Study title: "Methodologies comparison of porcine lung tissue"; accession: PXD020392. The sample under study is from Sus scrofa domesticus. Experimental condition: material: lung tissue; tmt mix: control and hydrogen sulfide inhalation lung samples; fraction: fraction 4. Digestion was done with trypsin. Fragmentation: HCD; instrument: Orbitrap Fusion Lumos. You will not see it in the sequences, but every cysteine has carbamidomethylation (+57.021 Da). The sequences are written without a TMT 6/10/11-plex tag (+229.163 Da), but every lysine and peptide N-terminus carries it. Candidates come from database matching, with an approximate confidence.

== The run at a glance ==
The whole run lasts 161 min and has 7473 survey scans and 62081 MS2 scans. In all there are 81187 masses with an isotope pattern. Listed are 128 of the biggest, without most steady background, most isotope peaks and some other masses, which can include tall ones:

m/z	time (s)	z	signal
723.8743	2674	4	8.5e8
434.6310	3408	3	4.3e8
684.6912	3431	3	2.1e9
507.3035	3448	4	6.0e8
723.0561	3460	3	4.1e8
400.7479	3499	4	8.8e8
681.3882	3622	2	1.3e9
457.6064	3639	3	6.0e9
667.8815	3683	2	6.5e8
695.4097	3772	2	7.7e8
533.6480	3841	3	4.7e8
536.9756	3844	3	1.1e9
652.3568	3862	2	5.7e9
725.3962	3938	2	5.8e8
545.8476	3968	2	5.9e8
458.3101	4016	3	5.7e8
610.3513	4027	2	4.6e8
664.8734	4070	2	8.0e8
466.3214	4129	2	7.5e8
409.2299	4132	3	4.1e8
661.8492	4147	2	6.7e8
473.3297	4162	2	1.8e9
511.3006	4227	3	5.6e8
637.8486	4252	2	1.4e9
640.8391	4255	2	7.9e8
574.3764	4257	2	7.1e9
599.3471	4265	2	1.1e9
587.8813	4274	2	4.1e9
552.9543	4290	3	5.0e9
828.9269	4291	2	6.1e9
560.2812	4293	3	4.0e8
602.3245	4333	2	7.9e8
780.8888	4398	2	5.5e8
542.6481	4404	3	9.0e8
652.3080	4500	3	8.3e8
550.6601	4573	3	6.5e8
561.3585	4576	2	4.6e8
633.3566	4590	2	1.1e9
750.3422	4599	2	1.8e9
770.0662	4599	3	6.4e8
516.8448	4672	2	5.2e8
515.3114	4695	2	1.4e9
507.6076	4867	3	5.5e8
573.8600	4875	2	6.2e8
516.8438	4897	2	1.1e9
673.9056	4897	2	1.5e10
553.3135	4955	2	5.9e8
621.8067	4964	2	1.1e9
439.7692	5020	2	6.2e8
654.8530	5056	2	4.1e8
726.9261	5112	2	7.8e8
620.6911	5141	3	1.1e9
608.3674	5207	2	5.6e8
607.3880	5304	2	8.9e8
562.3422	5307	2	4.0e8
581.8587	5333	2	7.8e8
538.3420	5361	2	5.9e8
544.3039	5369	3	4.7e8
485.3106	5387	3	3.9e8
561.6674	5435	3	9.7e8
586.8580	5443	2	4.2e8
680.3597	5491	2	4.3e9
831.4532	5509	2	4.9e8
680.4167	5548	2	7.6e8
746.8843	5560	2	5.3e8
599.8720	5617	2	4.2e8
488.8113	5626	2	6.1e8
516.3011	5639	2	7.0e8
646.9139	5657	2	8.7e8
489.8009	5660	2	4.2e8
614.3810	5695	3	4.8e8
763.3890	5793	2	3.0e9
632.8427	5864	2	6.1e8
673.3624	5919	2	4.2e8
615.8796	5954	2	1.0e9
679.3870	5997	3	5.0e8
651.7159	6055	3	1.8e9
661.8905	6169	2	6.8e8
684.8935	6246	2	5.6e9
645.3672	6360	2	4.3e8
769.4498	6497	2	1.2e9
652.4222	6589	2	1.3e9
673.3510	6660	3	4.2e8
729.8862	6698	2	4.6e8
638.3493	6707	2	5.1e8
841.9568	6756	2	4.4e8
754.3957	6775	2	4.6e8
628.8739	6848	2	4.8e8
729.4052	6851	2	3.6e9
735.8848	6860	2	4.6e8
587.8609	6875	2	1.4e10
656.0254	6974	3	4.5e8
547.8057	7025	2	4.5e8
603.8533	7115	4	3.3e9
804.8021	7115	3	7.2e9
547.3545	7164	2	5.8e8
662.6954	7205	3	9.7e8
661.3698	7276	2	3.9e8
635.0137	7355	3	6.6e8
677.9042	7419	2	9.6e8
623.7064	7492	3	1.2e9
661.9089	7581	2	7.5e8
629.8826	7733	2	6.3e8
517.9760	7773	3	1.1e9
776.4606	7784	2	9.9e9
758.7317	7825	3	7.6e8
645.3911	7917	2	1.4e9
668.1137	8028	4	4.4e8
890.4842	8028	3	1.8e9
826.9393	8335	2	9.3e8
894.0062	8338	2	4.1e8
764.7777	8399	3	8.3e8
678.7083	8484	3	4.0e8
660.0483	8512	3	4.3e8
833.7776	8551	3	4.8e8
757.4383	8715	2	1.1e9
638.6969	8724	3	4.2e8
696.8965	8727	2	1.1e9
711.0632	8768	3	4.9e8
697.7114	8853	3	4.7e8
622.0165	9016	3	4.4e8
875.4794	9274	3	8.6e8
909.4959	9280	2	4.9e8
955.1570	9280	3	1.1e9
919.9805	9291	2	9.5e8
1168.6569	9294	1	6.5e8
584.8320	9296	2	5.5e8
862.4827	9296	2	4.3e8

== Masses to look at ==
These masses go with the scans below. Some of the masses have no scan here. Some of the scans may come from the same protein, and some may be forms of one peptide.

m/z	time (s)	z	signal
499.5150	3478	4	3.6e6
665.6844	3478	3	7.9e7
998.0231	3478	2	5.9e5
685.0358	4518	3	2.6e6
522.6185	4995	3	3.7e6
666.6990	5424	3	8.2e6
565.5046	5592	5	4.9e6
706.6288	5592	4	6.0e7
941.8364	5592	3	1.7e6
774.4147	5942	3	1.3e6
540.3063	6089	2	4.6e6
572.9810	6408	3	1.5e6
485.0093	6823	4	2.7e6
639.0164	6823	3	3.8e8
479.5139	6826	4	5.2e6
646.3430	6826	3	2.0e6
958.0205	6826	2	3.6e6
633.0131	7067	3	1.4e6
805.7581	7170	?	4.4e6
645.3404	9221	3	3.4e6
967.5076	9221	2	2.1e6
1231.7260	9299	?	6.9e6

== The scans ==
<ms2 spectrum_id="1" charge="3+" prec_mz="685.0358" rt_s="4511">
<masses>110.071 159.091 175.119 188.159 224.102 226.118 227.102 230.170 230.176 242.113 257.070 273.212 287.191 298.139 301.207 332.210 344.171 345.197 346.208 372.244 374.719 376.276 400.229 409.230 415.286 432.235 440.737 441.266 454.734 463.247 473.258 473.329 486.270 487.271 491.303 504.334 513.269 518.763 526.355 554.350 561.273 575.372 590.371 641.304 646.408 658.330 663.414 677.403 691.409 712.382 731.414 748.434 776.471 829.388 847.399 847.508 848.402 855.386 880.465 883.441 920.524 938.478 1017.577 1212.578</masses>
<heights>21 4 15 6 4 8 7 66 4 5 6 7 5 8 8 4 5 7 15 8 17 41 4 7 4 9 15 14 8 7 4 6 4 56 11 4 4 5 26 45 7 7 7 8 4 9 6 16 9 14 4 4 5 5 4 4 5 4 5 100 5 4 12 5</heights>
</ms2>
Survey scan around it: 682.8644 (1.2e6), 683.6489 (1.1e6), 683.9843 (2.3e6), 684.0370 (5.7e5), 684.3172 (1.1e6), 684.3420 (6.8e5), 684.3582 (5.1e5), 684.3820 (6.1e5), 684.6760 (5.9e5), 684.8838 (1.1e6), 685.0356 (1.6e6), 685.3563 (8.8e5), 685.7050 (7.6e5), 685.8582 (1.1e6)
ID: GPGLHGCQPGSVSVDK
How sure: very high, 99%
Source protein: E3 ubiquitin-protein ligase TRIM56 (A0A8D1I185)
Explained peaks:
* 376.28 = y1
* 491.30 = y2
* 590.37 = y3
* 677.40 = y4
* 776.47 = y5
* 920.52 = y7
* 1017.58 = y8
* 287.19 = b1
* 441.27 = b3
* 554.35 = b4
* 691.41 = b5
* 346.21 = b5^2
* 748.43 = b6
* 374.72 = b6^2
* 454.73 = b7^2
* 518.76 = b8^2
* 526.36 = a4
* 663.41 = a5
* 224.10 = internal-PGS-H2O
* 242.11 = internal-PGS
* 110.07 = immonium H
* 230.17 = tag ion
Likely also present: AADPQPEAWR (2+, m/z 685.36): y1 175.12, b2 372.24, y3 432.24, b3 487.27, y5 658.33, b5 712.38, y7 883.44, b7 938.48

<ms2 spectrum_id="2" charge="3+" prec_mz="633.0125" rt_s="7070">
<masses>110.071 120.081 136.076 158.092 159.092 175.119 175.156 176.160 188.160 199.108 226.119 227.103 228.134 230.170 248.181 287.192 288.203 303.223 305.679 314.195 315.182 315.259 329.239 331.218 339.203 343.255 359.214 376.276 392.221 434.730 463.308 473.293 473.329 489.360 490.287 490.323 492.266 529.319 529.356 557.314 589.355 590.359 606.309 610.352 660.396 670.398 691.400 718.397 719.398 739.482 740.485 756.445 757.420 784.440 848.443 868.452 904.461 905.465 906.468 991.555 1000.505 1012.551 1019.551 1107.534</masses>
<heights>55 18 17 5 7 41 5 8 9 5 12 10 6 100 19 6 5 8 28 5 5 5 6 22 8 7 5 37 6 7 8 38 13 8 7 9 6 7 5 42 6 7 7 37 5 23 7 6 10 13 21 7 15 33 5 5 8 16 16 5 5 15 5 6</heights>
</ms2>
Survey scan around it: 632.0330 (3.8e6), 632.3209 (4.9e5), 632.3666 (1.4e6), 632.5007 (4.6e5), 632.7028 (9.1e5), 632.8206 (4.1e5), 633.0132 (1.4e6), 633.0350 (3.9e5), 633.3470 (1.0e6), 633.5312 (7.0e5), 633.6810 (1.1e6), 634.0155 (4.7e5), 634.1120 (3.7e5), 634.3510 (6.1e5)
ID: TPELNLDQFHD[Dehydrated]K
How sure: high, 90%
Source protein: Calnexin (CANX, A0A8D1J1Y8)
Explained peaks:
* 376.28 = y1
* 473.29 = y2
* 610.35 = y3
* 305.68 = y3^2
* 757.42 = y4
* 1000.51 = y6
* 331.22 = b1
* 557.31 = b3
* 670.40 = b4
* 784.44 = b5
* 1012.55 = b7
* 868.45 = y5-NH3
* 434.73 = y5-NH3^2
* 303.22 = a1
* 529.32 = a3
* 756.45 = a5
* 199.11 = internal-PE-CO
* 227.10 = internal-PE
* 228.13 = internal-LN
* 110.07 = immonium H
* 120.08 = immonium F
* 230.17 = tag ion

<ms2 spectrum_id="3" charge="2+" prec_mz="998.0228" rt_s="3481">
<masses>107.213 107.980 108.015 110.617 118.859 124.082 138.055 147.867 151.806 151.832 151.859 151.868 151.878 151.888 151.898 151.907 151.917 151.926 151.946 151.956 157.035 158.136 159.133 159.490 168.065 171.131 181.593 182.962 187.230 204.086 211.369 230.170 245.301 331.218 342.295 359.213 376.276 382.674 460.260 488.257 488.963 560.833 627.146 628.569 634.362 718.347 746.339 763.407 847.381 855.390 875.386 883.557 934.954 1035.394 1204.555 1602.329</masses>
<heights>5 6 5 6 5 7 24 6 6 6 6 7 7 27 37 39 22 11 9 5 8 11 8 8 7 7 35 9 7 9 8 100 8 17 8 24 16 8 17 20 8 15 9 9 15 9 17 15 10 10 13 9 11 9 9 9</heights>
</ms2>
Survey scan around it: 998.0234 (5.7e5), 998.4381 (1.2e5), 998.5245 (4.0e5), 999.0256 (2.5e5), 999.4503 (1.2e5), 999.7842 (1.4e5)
ID: EEEEEKEEEK
How sure: very high, 99%
Source protein: Calnexin (CANX, A0A8D1J1Y8)
Explained peaks:
* 376.28 = y1
* 634.36 = y3
* 763.41 = y4
* 560.83 = y5^2
* 359.21 = b1
* 488.26 = b2
* 746.34 = b4
* 875.39 = b5
* 331.22 = a1
* 460.26 = a2
* 718.35 = a4
* 230.17 = tag ion

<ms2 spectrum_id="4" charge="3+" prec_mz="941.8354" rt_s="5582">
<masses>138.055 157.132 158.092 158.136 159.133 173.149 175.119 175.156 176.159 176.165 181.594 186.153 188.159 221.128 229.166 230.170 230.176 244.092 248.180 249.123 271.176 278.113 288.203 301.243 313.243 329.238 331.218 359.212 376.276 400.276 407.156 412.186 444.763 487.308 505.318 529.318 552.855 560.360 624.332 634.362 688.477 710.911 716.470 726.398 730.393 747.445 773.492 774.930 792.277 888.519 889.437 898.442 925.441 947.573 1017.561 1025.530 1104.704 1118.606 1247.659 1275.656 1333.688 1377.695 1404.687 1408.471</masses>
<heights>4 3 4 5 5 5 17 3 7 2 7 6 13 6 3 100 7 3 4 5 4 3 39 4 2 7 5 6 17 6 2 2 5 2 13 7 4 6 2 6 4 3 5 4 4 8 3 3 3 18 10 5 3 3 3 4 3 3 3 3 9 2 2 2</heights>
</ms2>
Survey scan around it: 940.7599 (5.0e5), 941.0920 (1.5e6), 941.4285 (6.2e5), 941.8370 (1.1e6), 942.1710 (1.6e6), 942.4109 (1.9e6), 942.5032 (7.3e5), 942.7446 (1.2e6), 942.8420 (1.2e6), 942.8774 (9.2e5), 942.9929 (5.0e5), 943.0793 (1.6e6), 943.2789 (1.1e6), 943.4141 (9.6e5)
ID: EKGDEEEEGEEKLEEK
How sure: very high, 99%
Source protein: Calnexin (CANX, A0A8D1J1Y8)
Explained peaks:
* 376.28 = y1
* 505.32 = y2
* 634.36 = y3
* 747.45 = y4
* 1104.70 = y5
* 552.86 = y5^2
* 774.93 = y9^2
* 359.21 = b1
* 716.47 = b2
* 773.49 = b3
* 888.52 = b4
* 444.76 = b4^2
* 1017.56 = b5
* 1275.66 = b7
* 1404.69 = b8
* 487.31 = y2-H2O
* 331.22 = a1
* 688.48 = a2
* 1247.66 = a7
* 230.17 = tag ion

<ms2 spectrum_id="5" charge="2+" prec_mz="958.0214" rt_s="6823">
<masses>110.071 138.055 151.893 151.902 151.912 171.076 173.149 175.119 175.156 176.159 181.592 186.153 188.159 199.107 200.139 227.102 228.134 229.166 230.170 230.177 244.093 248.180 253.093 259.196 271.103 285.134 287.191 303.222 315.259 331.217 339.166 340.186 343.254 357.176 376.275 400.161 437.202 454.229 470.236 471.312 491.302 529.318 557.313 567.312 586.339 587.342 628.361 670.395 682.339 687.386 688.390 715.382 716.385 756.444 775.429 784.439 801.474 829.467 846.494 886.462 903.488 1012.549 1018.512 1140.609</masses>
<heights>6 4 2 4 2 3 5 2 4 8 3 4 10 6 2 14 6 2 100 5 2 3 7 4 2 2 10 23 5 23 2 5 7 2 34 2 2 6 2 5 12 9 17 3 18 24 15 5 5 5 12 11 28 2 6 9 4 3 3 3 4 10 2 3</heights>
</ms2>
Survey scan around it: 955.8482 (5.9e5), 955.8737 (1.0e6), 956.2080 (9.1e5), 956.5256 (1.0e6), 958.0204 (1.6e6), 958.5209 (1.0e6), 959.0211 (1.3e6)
Compared with scan 2, the neutral mass is about 18.01 Da heavier. Shared peaks include that scan's b1, b3, b4, b5, b7 and y1. Moved by the same mass: that scan's y2 to 491.30, y3 to 628.36, y4 to 775.43, y6 to 1018.51.
ID: TPELNLDQFHDK
How sure: very high, 99%
Source protein: Calnexin (CANX, A0A8D1J1Y8)
Explained peaks:
* 376.28 = y1
* 491.30 = y2
* 628.36 = y3
* 775.43 = y4
* 903.49 = y5
* 1018.51 = y6
* 331.22 = b1
* 557.31 = b3
* 670.40 = b4
* 784.44 = b5
* 1012.55 = b7
* 1140.61 = b8
* 886.46 = y5-NH3
* 303.22 = a1
* 529.32 = a3
* 756.44 = a5
* 339.17 = internal-ELN-H2O
* 340.19 = internal-PEL
* 357.18 = internal-ELN
* 400.16 = internal-FHD
* 454.23 = internal-PELN
* 567.31 = internal-PELNL
* 682.34 = internal-PELNLD
* 110.07 = immonium H
* 230.17 = tag ion

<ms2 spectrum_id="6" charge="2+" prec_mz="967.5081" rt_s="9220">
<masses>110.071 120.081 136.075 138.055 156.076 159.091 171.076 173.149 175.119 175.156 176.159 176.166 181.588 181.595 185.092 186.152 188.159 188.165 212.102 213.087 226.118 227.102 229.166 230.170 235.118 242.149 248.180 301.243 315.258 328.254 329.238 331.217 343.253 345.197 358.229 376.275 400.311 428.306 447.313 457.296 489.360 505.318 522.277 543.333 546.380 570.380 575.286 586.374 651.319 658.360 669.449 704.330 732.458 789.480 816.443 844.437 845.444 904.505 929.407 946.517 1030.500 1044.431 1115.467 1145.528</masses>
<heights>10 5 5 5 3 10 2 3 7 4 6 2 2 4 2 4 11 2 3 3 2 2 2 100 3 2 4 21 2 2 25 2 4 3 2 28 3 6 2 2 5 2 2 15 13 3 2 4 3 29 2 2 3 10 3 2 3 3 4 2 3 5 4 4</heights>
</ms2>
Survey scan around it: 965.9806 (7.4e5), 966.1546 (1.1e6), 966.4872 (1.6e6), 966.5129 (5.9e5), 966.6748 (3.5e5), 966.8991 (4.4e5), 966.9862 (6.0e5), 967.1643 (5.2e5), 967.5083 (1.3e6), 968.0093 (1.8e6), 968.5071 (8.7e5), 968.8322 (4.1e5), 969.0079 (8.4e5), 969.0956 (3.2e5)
ID: VVDDWAN[Deamidated]DGWGLK
How sure: high, 95%
Source protein: Calnexin (CANX, A0A8D1J1Y8)
Explained peaks:
* 376.28 = y1
* 489.36 = y2
* 546.38 = y3
* 732.46 = y4
* 789.48 = y5
* 904.51 = y6
* 329.24 = b1
* 428.31 = b2
* 543.33 = b3
* 658.36 = b4
* 844.44 = b5
* 1030.50 = b7
* 1145.53 = b8
* 301.24 = a1
* 400.31 = a2
* 816.44 = a5
* 159.09 = immonium W
* 230.17 = tag ion

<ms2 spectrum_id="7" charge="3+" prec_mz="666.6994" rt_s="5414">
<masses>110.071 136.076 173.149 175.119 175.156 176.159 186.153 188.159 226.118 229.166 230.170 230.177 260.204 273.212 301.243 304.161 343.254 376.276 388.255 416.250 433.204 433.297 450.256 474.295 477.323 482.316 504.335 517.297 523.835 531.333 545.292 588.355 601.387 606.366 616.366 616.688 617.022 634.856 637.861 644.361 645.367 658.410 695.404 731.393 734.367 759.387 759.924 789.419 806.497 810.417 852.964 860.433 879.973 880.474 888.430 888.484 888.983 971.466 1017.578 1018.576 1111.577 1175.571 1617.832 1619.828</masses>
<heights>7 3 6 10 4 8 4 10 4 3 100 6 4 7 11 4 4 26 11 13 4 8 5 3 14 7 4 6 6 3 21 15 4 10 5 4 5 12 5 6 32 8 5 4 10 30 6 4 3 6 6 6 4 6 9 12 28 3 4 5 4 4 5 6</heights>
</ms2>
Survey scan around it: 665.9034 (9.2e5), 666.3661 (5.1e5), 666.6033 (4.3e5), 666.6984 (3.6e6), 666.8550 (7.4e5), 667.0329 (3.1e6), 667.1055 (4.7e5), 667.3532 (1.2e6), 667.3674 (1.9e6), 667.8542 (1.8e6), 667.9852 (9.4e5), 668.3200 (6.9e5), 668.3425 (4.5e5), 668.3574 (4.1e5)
ID: WEVDEM[Oxidation]KETK
How sure: very high, 99%
Source protein: Calnexin (CANX, A0A8D1J1Y8)
Explained peaks:
* 376.28 = y1
* 477.32 = y2
* 606.37 = y3
* 482.32 = y4^2
* 416.25 = b1
* 545.29 = b2
* 644.36 = b3
* 759.39 = b4
* 888.43 = b5
* 588.36 = y3-H2O
* 971.47 = b6-CH4SO
* 388.26 = a1
* 517.30 = a2
* 616.37 = a3
* 731.39 = a4
* 860.43 = a5
* 645.37 = p-CH4SO^3
* 230.17 = tag ion

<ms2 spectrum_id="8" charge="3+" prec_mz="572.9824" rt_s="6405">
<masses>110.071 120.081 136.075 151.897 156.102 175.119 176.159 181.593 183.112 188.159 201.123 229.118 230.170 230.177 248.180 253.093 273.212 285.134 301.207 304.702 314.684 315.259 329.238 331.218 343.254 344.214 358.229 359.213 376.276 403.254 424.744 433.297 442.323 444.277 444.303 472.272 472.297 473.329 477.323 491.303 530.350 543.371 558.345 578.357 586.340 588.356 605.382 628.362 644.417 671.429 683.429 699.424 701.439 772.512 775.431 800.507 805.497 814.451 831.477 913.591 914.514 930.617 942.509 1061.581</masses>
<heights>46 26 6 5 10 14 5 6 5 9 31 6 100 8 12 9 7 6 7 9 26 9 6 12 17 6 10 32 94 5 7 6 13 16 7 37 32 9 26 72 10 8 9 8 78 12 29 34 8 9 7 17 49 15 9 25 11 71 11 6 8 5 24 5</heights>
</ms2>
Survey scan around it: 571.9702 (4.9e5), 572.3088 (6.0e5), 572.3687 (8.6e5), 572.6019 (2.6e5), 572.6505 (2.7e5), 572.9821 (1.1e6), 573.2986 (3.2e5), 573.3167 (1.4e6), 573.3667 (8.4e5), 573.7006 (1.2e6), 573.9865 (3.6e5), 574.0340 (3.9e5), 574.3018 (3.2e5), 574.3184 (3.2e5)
Against scan 5, this peptide measures about 198.10 Da lighter. The peaks in common include that scan's y1, y2, y3 and y4. Shifted by that mass: scan 5's b3 to 359.21 (b1 here), b4 to 472.30 (b2 here), b5 to 586.34 (b3 here), b7 to 814.45 (b5 here), b8 to 942.51 (b6 here).
ID: ELNLDQFHDK
How sure: very high, 99%
Source protein: Calnexin (CANX, A0A8D1J1Y8)
Explained peaks:
* 376.28 = y1
* 491.30 = y2
* 628.36 = y3
* 314.68 = y3^2
* 775.43 = y4
* 359.21 = b1
* 472.30 = b2
* 586.34 = b3
* 699.42 = b4
* 814.45 = b5
* 942.51 = b6
* 331.22 = a1
* 444.30 = a2
* 558.35 = a3
* 671.43 = a4
* 914.51 = a6
* 201.12 = internal-LD-CO
* 229.12 = internal-LD
* 253.09 = internal-HD
* 285.13 = internal-FH
* 110.07 = immonium H
* 120.08 = immonium F
* 230.17 = tag ion

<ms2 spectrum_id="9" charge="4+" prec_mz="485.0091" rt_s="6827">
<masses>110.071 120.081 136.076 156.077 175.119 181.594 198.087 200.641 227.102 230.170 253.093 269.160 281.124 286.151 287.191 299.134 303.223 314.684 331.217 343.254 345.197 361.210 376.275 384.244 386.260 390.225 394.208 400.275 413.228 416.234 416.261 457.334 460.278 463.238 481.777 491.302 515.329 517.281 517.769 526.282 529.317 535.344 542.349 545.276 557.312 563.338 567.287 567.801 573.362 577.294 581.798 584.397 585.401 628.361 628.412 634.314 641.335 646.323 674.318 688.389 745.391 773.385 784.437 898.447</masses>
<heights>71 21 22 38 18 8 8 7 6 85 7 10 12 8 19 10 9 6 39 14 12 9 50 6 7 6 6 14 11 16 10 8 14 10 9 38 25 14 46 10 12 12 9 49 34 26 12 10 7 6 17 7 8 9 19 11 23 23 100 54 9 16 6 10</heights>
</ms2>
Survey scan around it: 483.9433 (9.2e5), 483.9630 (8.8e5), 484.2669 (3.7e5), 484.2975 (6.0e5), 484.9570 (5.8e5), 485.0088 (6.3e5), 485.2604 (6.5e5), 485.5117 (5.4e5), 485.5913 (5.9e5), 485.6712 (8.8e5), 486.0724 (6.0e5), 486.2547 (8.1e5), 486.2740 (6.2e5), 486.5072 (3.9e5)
Compared with scan 5, the neutral mass is about 21.98 Da heavier. Shared peaks include that scan's b1, b3, b5, y1, y2 and y3.
ID: TPELNLDQFHDK with a sodium ion in place of a proton (+21.982 Da) (unlocalised)
How sure: high, 90%
Source protein: Calnexin (CANX, A0A8D1J1Y8)
Explained peaks:
* 376.28 = y1
* 491.30 = y2
* 628.36 = y3
* 314.68 = y3^2
* 577.29 = y7^2
* 634.31 = y8^2
* 331.22 = b1
* 557.31 = b3
* 784.44 = b5
* 303.22 = a1
* 400.28 = a2
* 529.32 = a3
* 110.07 = immonium H
* 120.08 = immonium F
* 230.17 = tag ion

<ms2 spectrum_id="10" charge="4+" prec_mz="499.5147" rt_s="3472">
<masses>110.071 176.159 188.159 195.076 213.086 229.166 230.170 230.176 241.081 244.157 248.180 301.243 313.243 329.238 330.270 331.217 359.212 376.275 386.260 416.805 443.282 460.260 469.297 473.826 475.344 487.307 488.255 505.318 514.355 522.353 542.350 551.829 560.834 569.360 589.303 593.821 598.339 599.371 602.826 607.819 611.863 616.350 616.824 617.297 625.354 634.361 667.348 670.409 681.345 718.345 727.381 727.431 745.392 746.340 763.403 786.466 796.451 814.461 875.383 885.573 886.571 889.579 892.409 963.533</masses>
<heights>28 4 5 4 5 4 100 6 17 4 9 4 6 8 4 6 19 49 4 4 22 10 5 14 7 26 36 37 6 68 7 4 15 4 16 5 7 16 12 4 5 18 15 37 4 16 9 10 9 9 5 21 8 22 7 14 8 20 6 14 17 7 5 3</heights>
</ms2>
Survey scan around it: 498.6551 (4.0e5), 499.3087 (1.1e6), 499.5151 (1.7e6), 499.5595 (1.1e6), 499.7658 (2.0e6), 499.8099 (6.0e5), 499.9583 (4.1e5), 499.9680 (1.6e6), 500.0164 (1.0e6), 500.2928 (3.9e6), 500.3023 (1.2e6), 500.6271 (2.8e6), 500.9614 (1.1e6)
The same neutral mass as scan 3, in a different charge state and at about the same time. Shared peaks include that scan's b1, b2, b4, b5, y1, y3, y4 and y5^2.
ID: EEEEEKEEEK
How sure: very high, 99%
Source protein: Calnexin (CANX, A0A8D1J1Y8)
Explained peaks:
* 376.28 = y1
* 505.32 = y2
* 634.36 = y3
* 763.40 = y4
* 560.83 = y5^2
* 625.35 = y6^2
* 359.21 = b1
* 488.26 = b2
* 617.30 = b3
* 746.34 = b4
* 875.38 = b5
* 616.82 = b6^2
* 681.35 = b7^2
* 487.31 = y2-H2O
* 244.16 = y2-H2O^2
* 616.35 = y3-H2O
* 745.39 = y4-H2O
* 551.83 = y5-H2O^2
* 607.82 = b6-H2O^2
* 331.22 = a1
* 589.30 = a3
* 718.35 = a4
* 230.17 = tag ion
Likely also present: VNVGAGSHPNKVK (4+, m/z 499.31): b2 443.28, y2 475.34, b3 542.35, b4 599.37, b5 670.41, b6 727.43, b7 814.46

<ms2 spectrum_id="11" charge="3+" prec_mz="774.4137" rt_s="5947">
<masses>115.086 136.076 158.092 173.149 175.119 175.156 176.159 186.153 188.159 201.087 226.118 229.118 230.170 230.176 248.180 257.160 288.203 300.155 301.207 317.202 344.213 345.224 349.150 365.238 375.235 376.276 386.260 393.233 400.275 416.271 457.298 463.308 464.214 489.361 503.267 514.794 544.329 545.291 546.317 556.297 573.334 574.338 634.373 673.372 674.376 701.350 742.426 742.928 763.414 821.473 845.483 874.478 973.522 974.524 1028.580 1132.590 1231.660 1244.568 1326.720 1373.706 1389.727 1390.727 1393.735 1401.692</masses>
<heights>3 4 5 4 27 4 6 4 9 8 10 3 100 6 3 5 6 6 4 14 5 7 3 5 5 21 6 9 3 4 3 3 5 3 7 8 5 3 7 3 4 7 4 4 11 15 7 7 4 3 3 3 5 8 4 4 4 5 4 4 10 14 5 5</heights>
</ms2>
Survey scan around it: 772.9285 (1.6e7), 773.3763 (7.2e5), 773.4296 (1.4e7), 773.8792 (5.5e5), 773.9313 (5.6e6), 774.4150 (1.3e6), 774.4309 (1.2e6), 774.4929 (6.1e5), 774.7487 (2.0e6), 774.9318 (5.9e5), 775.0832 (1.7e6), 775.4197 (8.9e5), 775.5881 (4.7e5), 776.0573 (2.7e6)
ID: SVSWVGVAMAARVLCACVR
How sure: low, 55%
Source protein: Acyl carrier protein (A0A8D1WW27), if the peptide is right
Explained peaks:
* 175.12 = y1
* 317.20 = b1
* 416.27 = b2
* 845.48 = b6
* 158.09 = y1-NH3
* 257.16 = y2-NH3
* 763.41 = b13-H2O^2
* 230.17 = tag ion
Likely also present: SVQEVAEVEAVR (2+, m/z 772.93): y3 345.22, b3 544.33, y5 573.33, b4 673.37

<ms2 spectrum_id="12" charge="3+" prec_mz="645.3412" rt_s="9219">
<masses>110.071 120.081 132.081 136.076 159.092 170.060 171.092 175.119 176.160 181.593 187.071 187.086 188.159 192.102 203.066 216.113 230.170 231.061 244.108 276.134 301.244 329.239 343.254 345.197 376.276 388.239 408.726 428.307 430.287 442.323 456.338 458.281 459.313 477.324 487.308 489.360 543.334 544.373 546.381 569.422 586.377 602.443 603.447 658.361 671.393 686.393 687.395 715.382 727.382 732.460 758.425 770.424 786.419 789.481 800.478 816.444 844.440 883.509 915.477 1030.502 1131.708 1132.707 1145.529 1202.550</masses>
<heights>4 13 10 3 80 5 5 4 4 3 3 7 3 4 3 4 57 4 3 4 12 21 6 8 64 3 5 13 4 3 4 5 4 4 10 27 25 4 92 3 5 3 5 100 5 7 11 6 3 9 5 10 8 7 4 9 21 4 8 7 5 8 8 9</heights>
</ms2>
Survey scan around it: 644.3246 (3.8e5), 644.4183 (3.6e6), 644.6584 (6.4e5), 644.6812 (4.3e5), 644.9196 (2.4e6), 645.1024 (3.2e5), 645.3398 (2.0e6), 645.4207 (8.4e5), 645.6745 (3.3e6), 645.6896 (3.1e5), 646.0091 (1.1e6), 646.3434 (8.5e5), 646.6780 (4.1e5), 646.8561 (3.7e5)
The same neutral mass as scan 6, at another charge and at about the same time. The peaks in common include scan 6's b5, b7, b8, y1, y2, y3, y4 and y5.
ID: VVDDWAN[Deamidated]DGWGLK
How sure: very high, 99%
Source protein: Calnexin (CANX, A0A8D1J1Y8)
Explained peaks:
* 376.28 = y1
* 489.36 = y2
* 546.38 = y3
* 732.46 = y4
* 789.48 = y5
* 329.24 = b1
* 428.31 = b2
* 543.33 = b3
* 658.36 = b4
* 844.44 = b5
* 915.48 = b6
* 1030.50 = b7
* 1145.53 = b8
* 1202.55 = b9
* 301.24 = a1
* 816.44 = a5
* 187.07 = internal-AN[Deamidated]
* 203.07 = internal-DD-CO
* 216.11 = internal-GW-CO
* 231.06 = internal-DD
* 244.11 = internal-GW
* 159.09 = immonium W
* 230.17 = tag ion

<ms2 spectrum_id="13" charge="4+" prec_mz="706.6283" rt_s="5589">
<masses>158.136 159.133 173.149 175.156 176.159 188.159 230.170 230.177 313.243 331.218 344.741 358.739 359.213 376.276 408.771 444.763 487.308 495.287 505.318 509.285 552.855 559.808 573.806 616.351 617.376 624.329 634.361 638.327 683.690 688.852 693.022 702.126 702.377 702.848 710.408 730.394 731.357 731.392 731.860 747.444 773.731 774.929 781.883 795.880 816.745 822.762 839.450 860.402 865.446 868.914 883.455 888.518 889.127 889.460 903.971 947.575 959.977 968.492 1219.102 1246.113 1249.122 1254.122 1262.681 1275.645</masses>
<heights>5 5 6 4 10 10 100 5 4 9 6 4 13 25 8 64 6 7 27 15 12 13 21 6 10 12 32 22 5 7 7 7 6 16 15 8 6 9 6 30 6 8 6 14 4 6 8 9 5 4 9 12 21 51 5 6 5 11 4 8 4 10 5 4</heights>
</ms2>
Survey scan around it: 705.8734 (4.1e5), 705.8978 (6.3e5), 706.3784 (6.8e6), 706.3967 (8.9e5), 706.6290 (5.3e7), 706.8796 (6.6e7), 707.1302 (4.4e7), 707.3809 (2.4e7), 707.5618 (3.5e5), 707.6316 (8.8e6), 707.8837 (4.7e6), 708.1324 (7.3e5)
Same neutral mass as scan 4, at another charge and at about the same time. Recurring here: scan 4's b4^2, b7, y1, y2, y3, y4, y5^2 and y9^2.
ID: EKGDEEEEGEEKLEEK
How sure: very high, 99%
Source protein: Calnexin (CANX, A0A8D1J1Y8)
Explained peaks:
* 376.28 = y1
* 505.32 = y2
* 634.36 = y3
* 747.44 = y4
* 552.86 = y5^2
* 617.38 = y6^2
* 710.41 = y8^2
* 774.93 = y9^2
* 839.45 = y10^2
* 903.97 = y11^2
* 968.49 = y12^2
* 359.21 = b1
* 358.74 = b2^2
* 888.52 = b4
* 444.76 = b4^2
* 509.29 = b5^2
* 573.81 = b6^2
* 1275.65 = b7
* 638.33 = b7^2
* 702.85 = b8^2
* 731.36 = b9^2
* 795.88 = b10^2
* 860.40 = b11^2
* 693.02 = b12^3
* 773.73 = b14^3
* 816.75 = b15^3
* 487.31 = y2-H2O
* 616.35 = y3-H2O
* 959.98 = y12-NH3^2
* 331.22 = a1
* 702.13 = p-H2O^4
* 702.38 = p-NH3^4
* 230.17 = tag ion
* 731.86 = b9^2 M+1

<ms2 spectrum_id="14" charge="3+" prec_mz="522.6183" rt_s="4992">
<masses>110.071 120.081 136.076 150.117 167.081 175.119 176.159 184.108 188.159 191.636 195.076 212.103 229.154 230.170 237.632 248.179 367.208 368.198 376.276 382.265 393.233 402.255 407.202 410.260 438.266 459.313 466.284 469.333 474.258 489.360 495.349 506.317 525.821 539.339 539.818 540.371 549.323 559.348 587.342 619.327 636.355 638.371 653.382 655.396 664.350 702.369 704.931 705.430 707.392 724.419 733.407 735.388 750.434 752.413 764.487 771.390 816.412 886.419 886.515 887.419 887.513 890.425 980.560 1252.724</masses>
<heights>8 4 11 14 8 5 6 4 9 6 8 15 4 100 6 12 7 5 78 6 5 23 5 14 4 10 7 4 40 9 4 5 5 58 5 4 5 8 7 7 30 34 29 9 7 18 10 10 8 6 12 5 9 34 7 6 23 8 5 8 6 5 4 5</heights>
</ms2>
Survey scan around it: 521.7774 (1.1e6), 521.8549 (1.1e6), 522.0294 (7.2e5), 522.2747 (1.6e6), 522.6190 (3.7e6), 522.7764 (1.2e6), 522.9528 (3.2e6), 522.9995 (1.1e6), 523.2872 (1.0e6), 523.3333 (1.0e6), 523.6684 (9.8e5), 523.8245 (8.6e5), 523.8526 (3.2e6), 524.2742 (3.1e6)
ID: PM[Oxidation]IDNPNYK
How sure: moderate, 75%
Lower-ranked matches: P[Oxidation]MIDNPNYK (very low, 20%)
Source protein: Calnexin (CANX, A0A8D1J1Y8)
Explained peaks (first sequence):
* 376.28 = y1
* 539.34 = y2
* 653.38 = y3
* 750.43 = y4
* 474.26 = b2
* 587.34 = b3
* 702.37 = b4
* 816.41 = b5
* 636.36 = y3-NH3
* 733.41 = y4-NH3
* 367.21 = y4-NH3^2
* 410.26 = b2-CH4SO
* 638.37 = b4-CH4SO
* 752.41 = b5-CH4SO
* 559.35 = a3
* 136.08 = immonium Y
* 230.17 = tag ion

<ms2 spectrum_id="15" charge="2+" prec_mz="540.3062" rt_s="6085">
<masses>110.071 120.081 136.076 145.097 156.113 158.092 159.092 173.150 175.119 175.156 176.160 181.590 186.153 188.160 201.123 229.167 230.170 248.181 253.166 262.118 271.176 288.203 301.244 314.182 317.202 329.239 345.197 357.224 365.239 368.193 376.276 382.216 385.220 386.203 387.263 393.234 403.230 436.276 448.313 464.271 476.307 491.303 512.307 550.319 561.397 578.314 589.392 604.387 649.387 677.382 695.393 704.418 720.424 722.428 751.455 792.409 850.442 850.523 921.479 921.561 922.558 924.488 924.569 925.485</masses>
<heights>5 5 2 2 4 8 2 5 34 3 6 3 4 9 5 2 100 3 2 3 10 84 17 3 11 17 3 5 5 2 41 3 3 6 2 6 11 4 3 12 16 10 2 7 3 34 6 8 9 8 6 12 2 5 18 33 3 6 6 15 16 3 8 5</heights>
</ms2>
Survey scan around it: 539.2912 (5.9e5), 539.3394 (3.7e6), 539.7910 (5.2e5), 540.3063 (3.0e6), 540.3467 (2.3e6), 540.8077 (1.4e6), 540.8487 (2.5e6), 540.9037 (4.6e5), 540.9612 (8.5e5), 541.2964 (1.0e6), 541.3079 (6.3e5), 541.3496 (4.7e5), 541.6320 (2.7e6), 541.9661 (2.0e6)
ID: FSNVDIR
How sure: very high, 98%
Source protein: Small ribosomal subunit protein uS9 (A0A8D1BKS1)
Explained peaks:
* 175.12 = y1
* 288.20 = y2
* 403.23 = y3
* 464.27 = b2
* 578.31 = b3
* 677.38 = b4
* 792.41 = b5
* 158.09 = y1-NH3
* 271.18 = y2-NH3
* 385.22 = y3-H2O
* 386.20 = y3-NH3
* 436.28 = a2
* 550.32 = a3
* 649.39 = a4
* 120.08 = immonium F
* 230.17 = tag ion

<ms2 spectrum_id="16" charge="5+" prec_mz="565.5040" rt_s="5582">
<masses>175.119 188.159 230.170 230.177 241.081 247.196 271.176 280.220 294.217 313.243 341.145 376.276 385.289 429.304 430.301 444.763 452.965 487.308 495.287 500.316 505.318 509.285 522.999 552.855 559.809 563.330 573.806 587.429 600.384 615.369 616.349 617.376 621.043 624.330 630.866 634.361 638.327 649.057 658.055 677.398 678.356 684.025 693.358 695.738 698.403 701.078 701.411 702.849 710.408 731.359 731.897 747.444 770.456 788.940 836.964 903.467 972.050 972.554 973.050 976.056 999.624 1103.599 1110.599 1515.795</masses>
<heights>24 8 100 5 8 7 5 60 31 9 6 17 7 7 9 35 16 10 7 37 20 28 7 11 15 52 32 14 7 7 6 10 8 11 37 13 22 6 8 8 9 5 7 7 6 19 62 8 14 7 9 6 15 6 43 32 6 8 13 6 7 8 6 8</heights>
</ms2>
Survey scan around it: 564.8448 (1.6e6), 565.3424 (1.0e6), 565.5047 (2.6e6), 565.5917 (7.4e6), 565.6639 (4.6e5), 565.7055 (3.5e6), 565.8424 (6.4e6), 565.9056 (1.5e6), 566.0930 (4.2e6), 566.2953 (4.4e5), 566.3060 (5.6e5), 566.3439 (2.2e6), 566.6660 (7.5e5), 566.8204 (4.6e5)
Same neutral mass as scan 13, at another charge and at about the same time. Recurring here: scan 13's b9^2, y1, y2, y3, y4, y5^2, y6^2 and y8^2.
ID: EKGDEEEEGEEKLEEK
How sure: high, 95%
Lower-ranked matches: KEGDEEEEGEEKLEEK (very low, 5%)
Source protein: Calnexin (CANX, A0A8D1J1Y8)
Explained peaks (first sequence):
* 376.28 = y1
* 505.32 = y2
* 634.36 = y3
* 747.44 = y4
* 552.86 = y5^2
* 617.38 = y6^2
* 710.41 = y8^2
* 444.76 = b4^2
* 509.29 = b5^2
* 573.81 = b6^2
* 638.33 = b7^2
* 702.85 = b8^2
* 731.36 = b9^2
* 487.31 = y2-H2O
* 616.35 = y3-H2O
* 230.17 = tag ion
Likely also present: KPLSDKPQDFQIR (4+, m/z 565.59): y1 175.12, y4 563.33, y5 678.36, y7 903.47, b5 999.62

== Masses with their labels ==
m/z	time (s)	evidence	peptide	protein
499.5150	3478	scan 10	EEEEEKEEEK	CANX
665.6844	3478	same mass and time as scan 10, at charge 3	EEEEEKEEEK	CANX
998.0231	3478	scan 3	EEEEEKEEEK	CANX
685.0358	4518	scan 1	GPGLHGCQPGSVSVDK	E3 ubiquitin-protein ligase TRIM56 (A0A8D1I185)
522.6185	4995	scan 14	PM[Oxidation]IDNPNYK (site uncertain)	CANX
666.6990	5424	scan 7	WEVDEM[Oxidation]KETK	CANX
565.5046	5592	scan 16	EKGDEEEEGEEKLEEK	CANX
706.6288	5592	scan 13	EKGDEEEEGEEKLEEK	CANX
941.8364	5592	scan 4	EKGDEEEEGEEKLEEK	CANX
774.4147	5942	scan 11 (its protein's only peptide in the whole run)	SVSWVGVAMAARVLCACVR (uncertain)	Acyl carrier protein (A0A8D1WW27), if the peptide is right (rests on one peptide)
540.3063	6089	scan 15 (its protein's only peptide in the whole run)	FSNVDIR	Small ribosomal subunit protein uS9 (A0A8D1BKS1) (rests on one peptide)
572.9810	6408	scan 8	ELNLDQFHDK	CANX
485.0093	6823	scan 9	TPELNLDQFHDK plus a sodium ion in place of a proton (+21.982 Da), site not determined	CANX
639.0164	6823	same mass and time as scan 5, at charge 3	TPELNLDQFHDK	CANX
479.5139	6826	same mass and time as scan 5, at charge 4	TPELNLDQFHDK	CANX
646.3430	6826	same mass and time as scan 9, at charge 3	TPELNLDQFHDK with a sodium ion in place of a proton (+21.982 Da); the site is not settled	CANX
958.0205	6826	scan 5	TPELNLDQFHDK	CANX
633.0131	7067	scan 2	TPELNLDQFHD[Dehydrated]K	CANX
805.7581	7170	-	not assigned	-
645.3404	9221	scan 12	VVDDWAN[Deamidated]DGWGLK	CANX
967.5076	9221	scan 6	VVDDWAN[Deamidated]DGWGLK	CANX
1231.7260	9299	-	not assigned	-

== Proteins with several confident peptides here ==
- Scans 2, 3, 4, 5, 6, 7, 8, 9, 10, 12, 13, 14 and 16: 7 peptides of Calnexin (CANX, A0A8D1J1Y8). These scans cover residues 122-131, 189-200, 390-398, 464-476 and 544-569 of its 610 residues.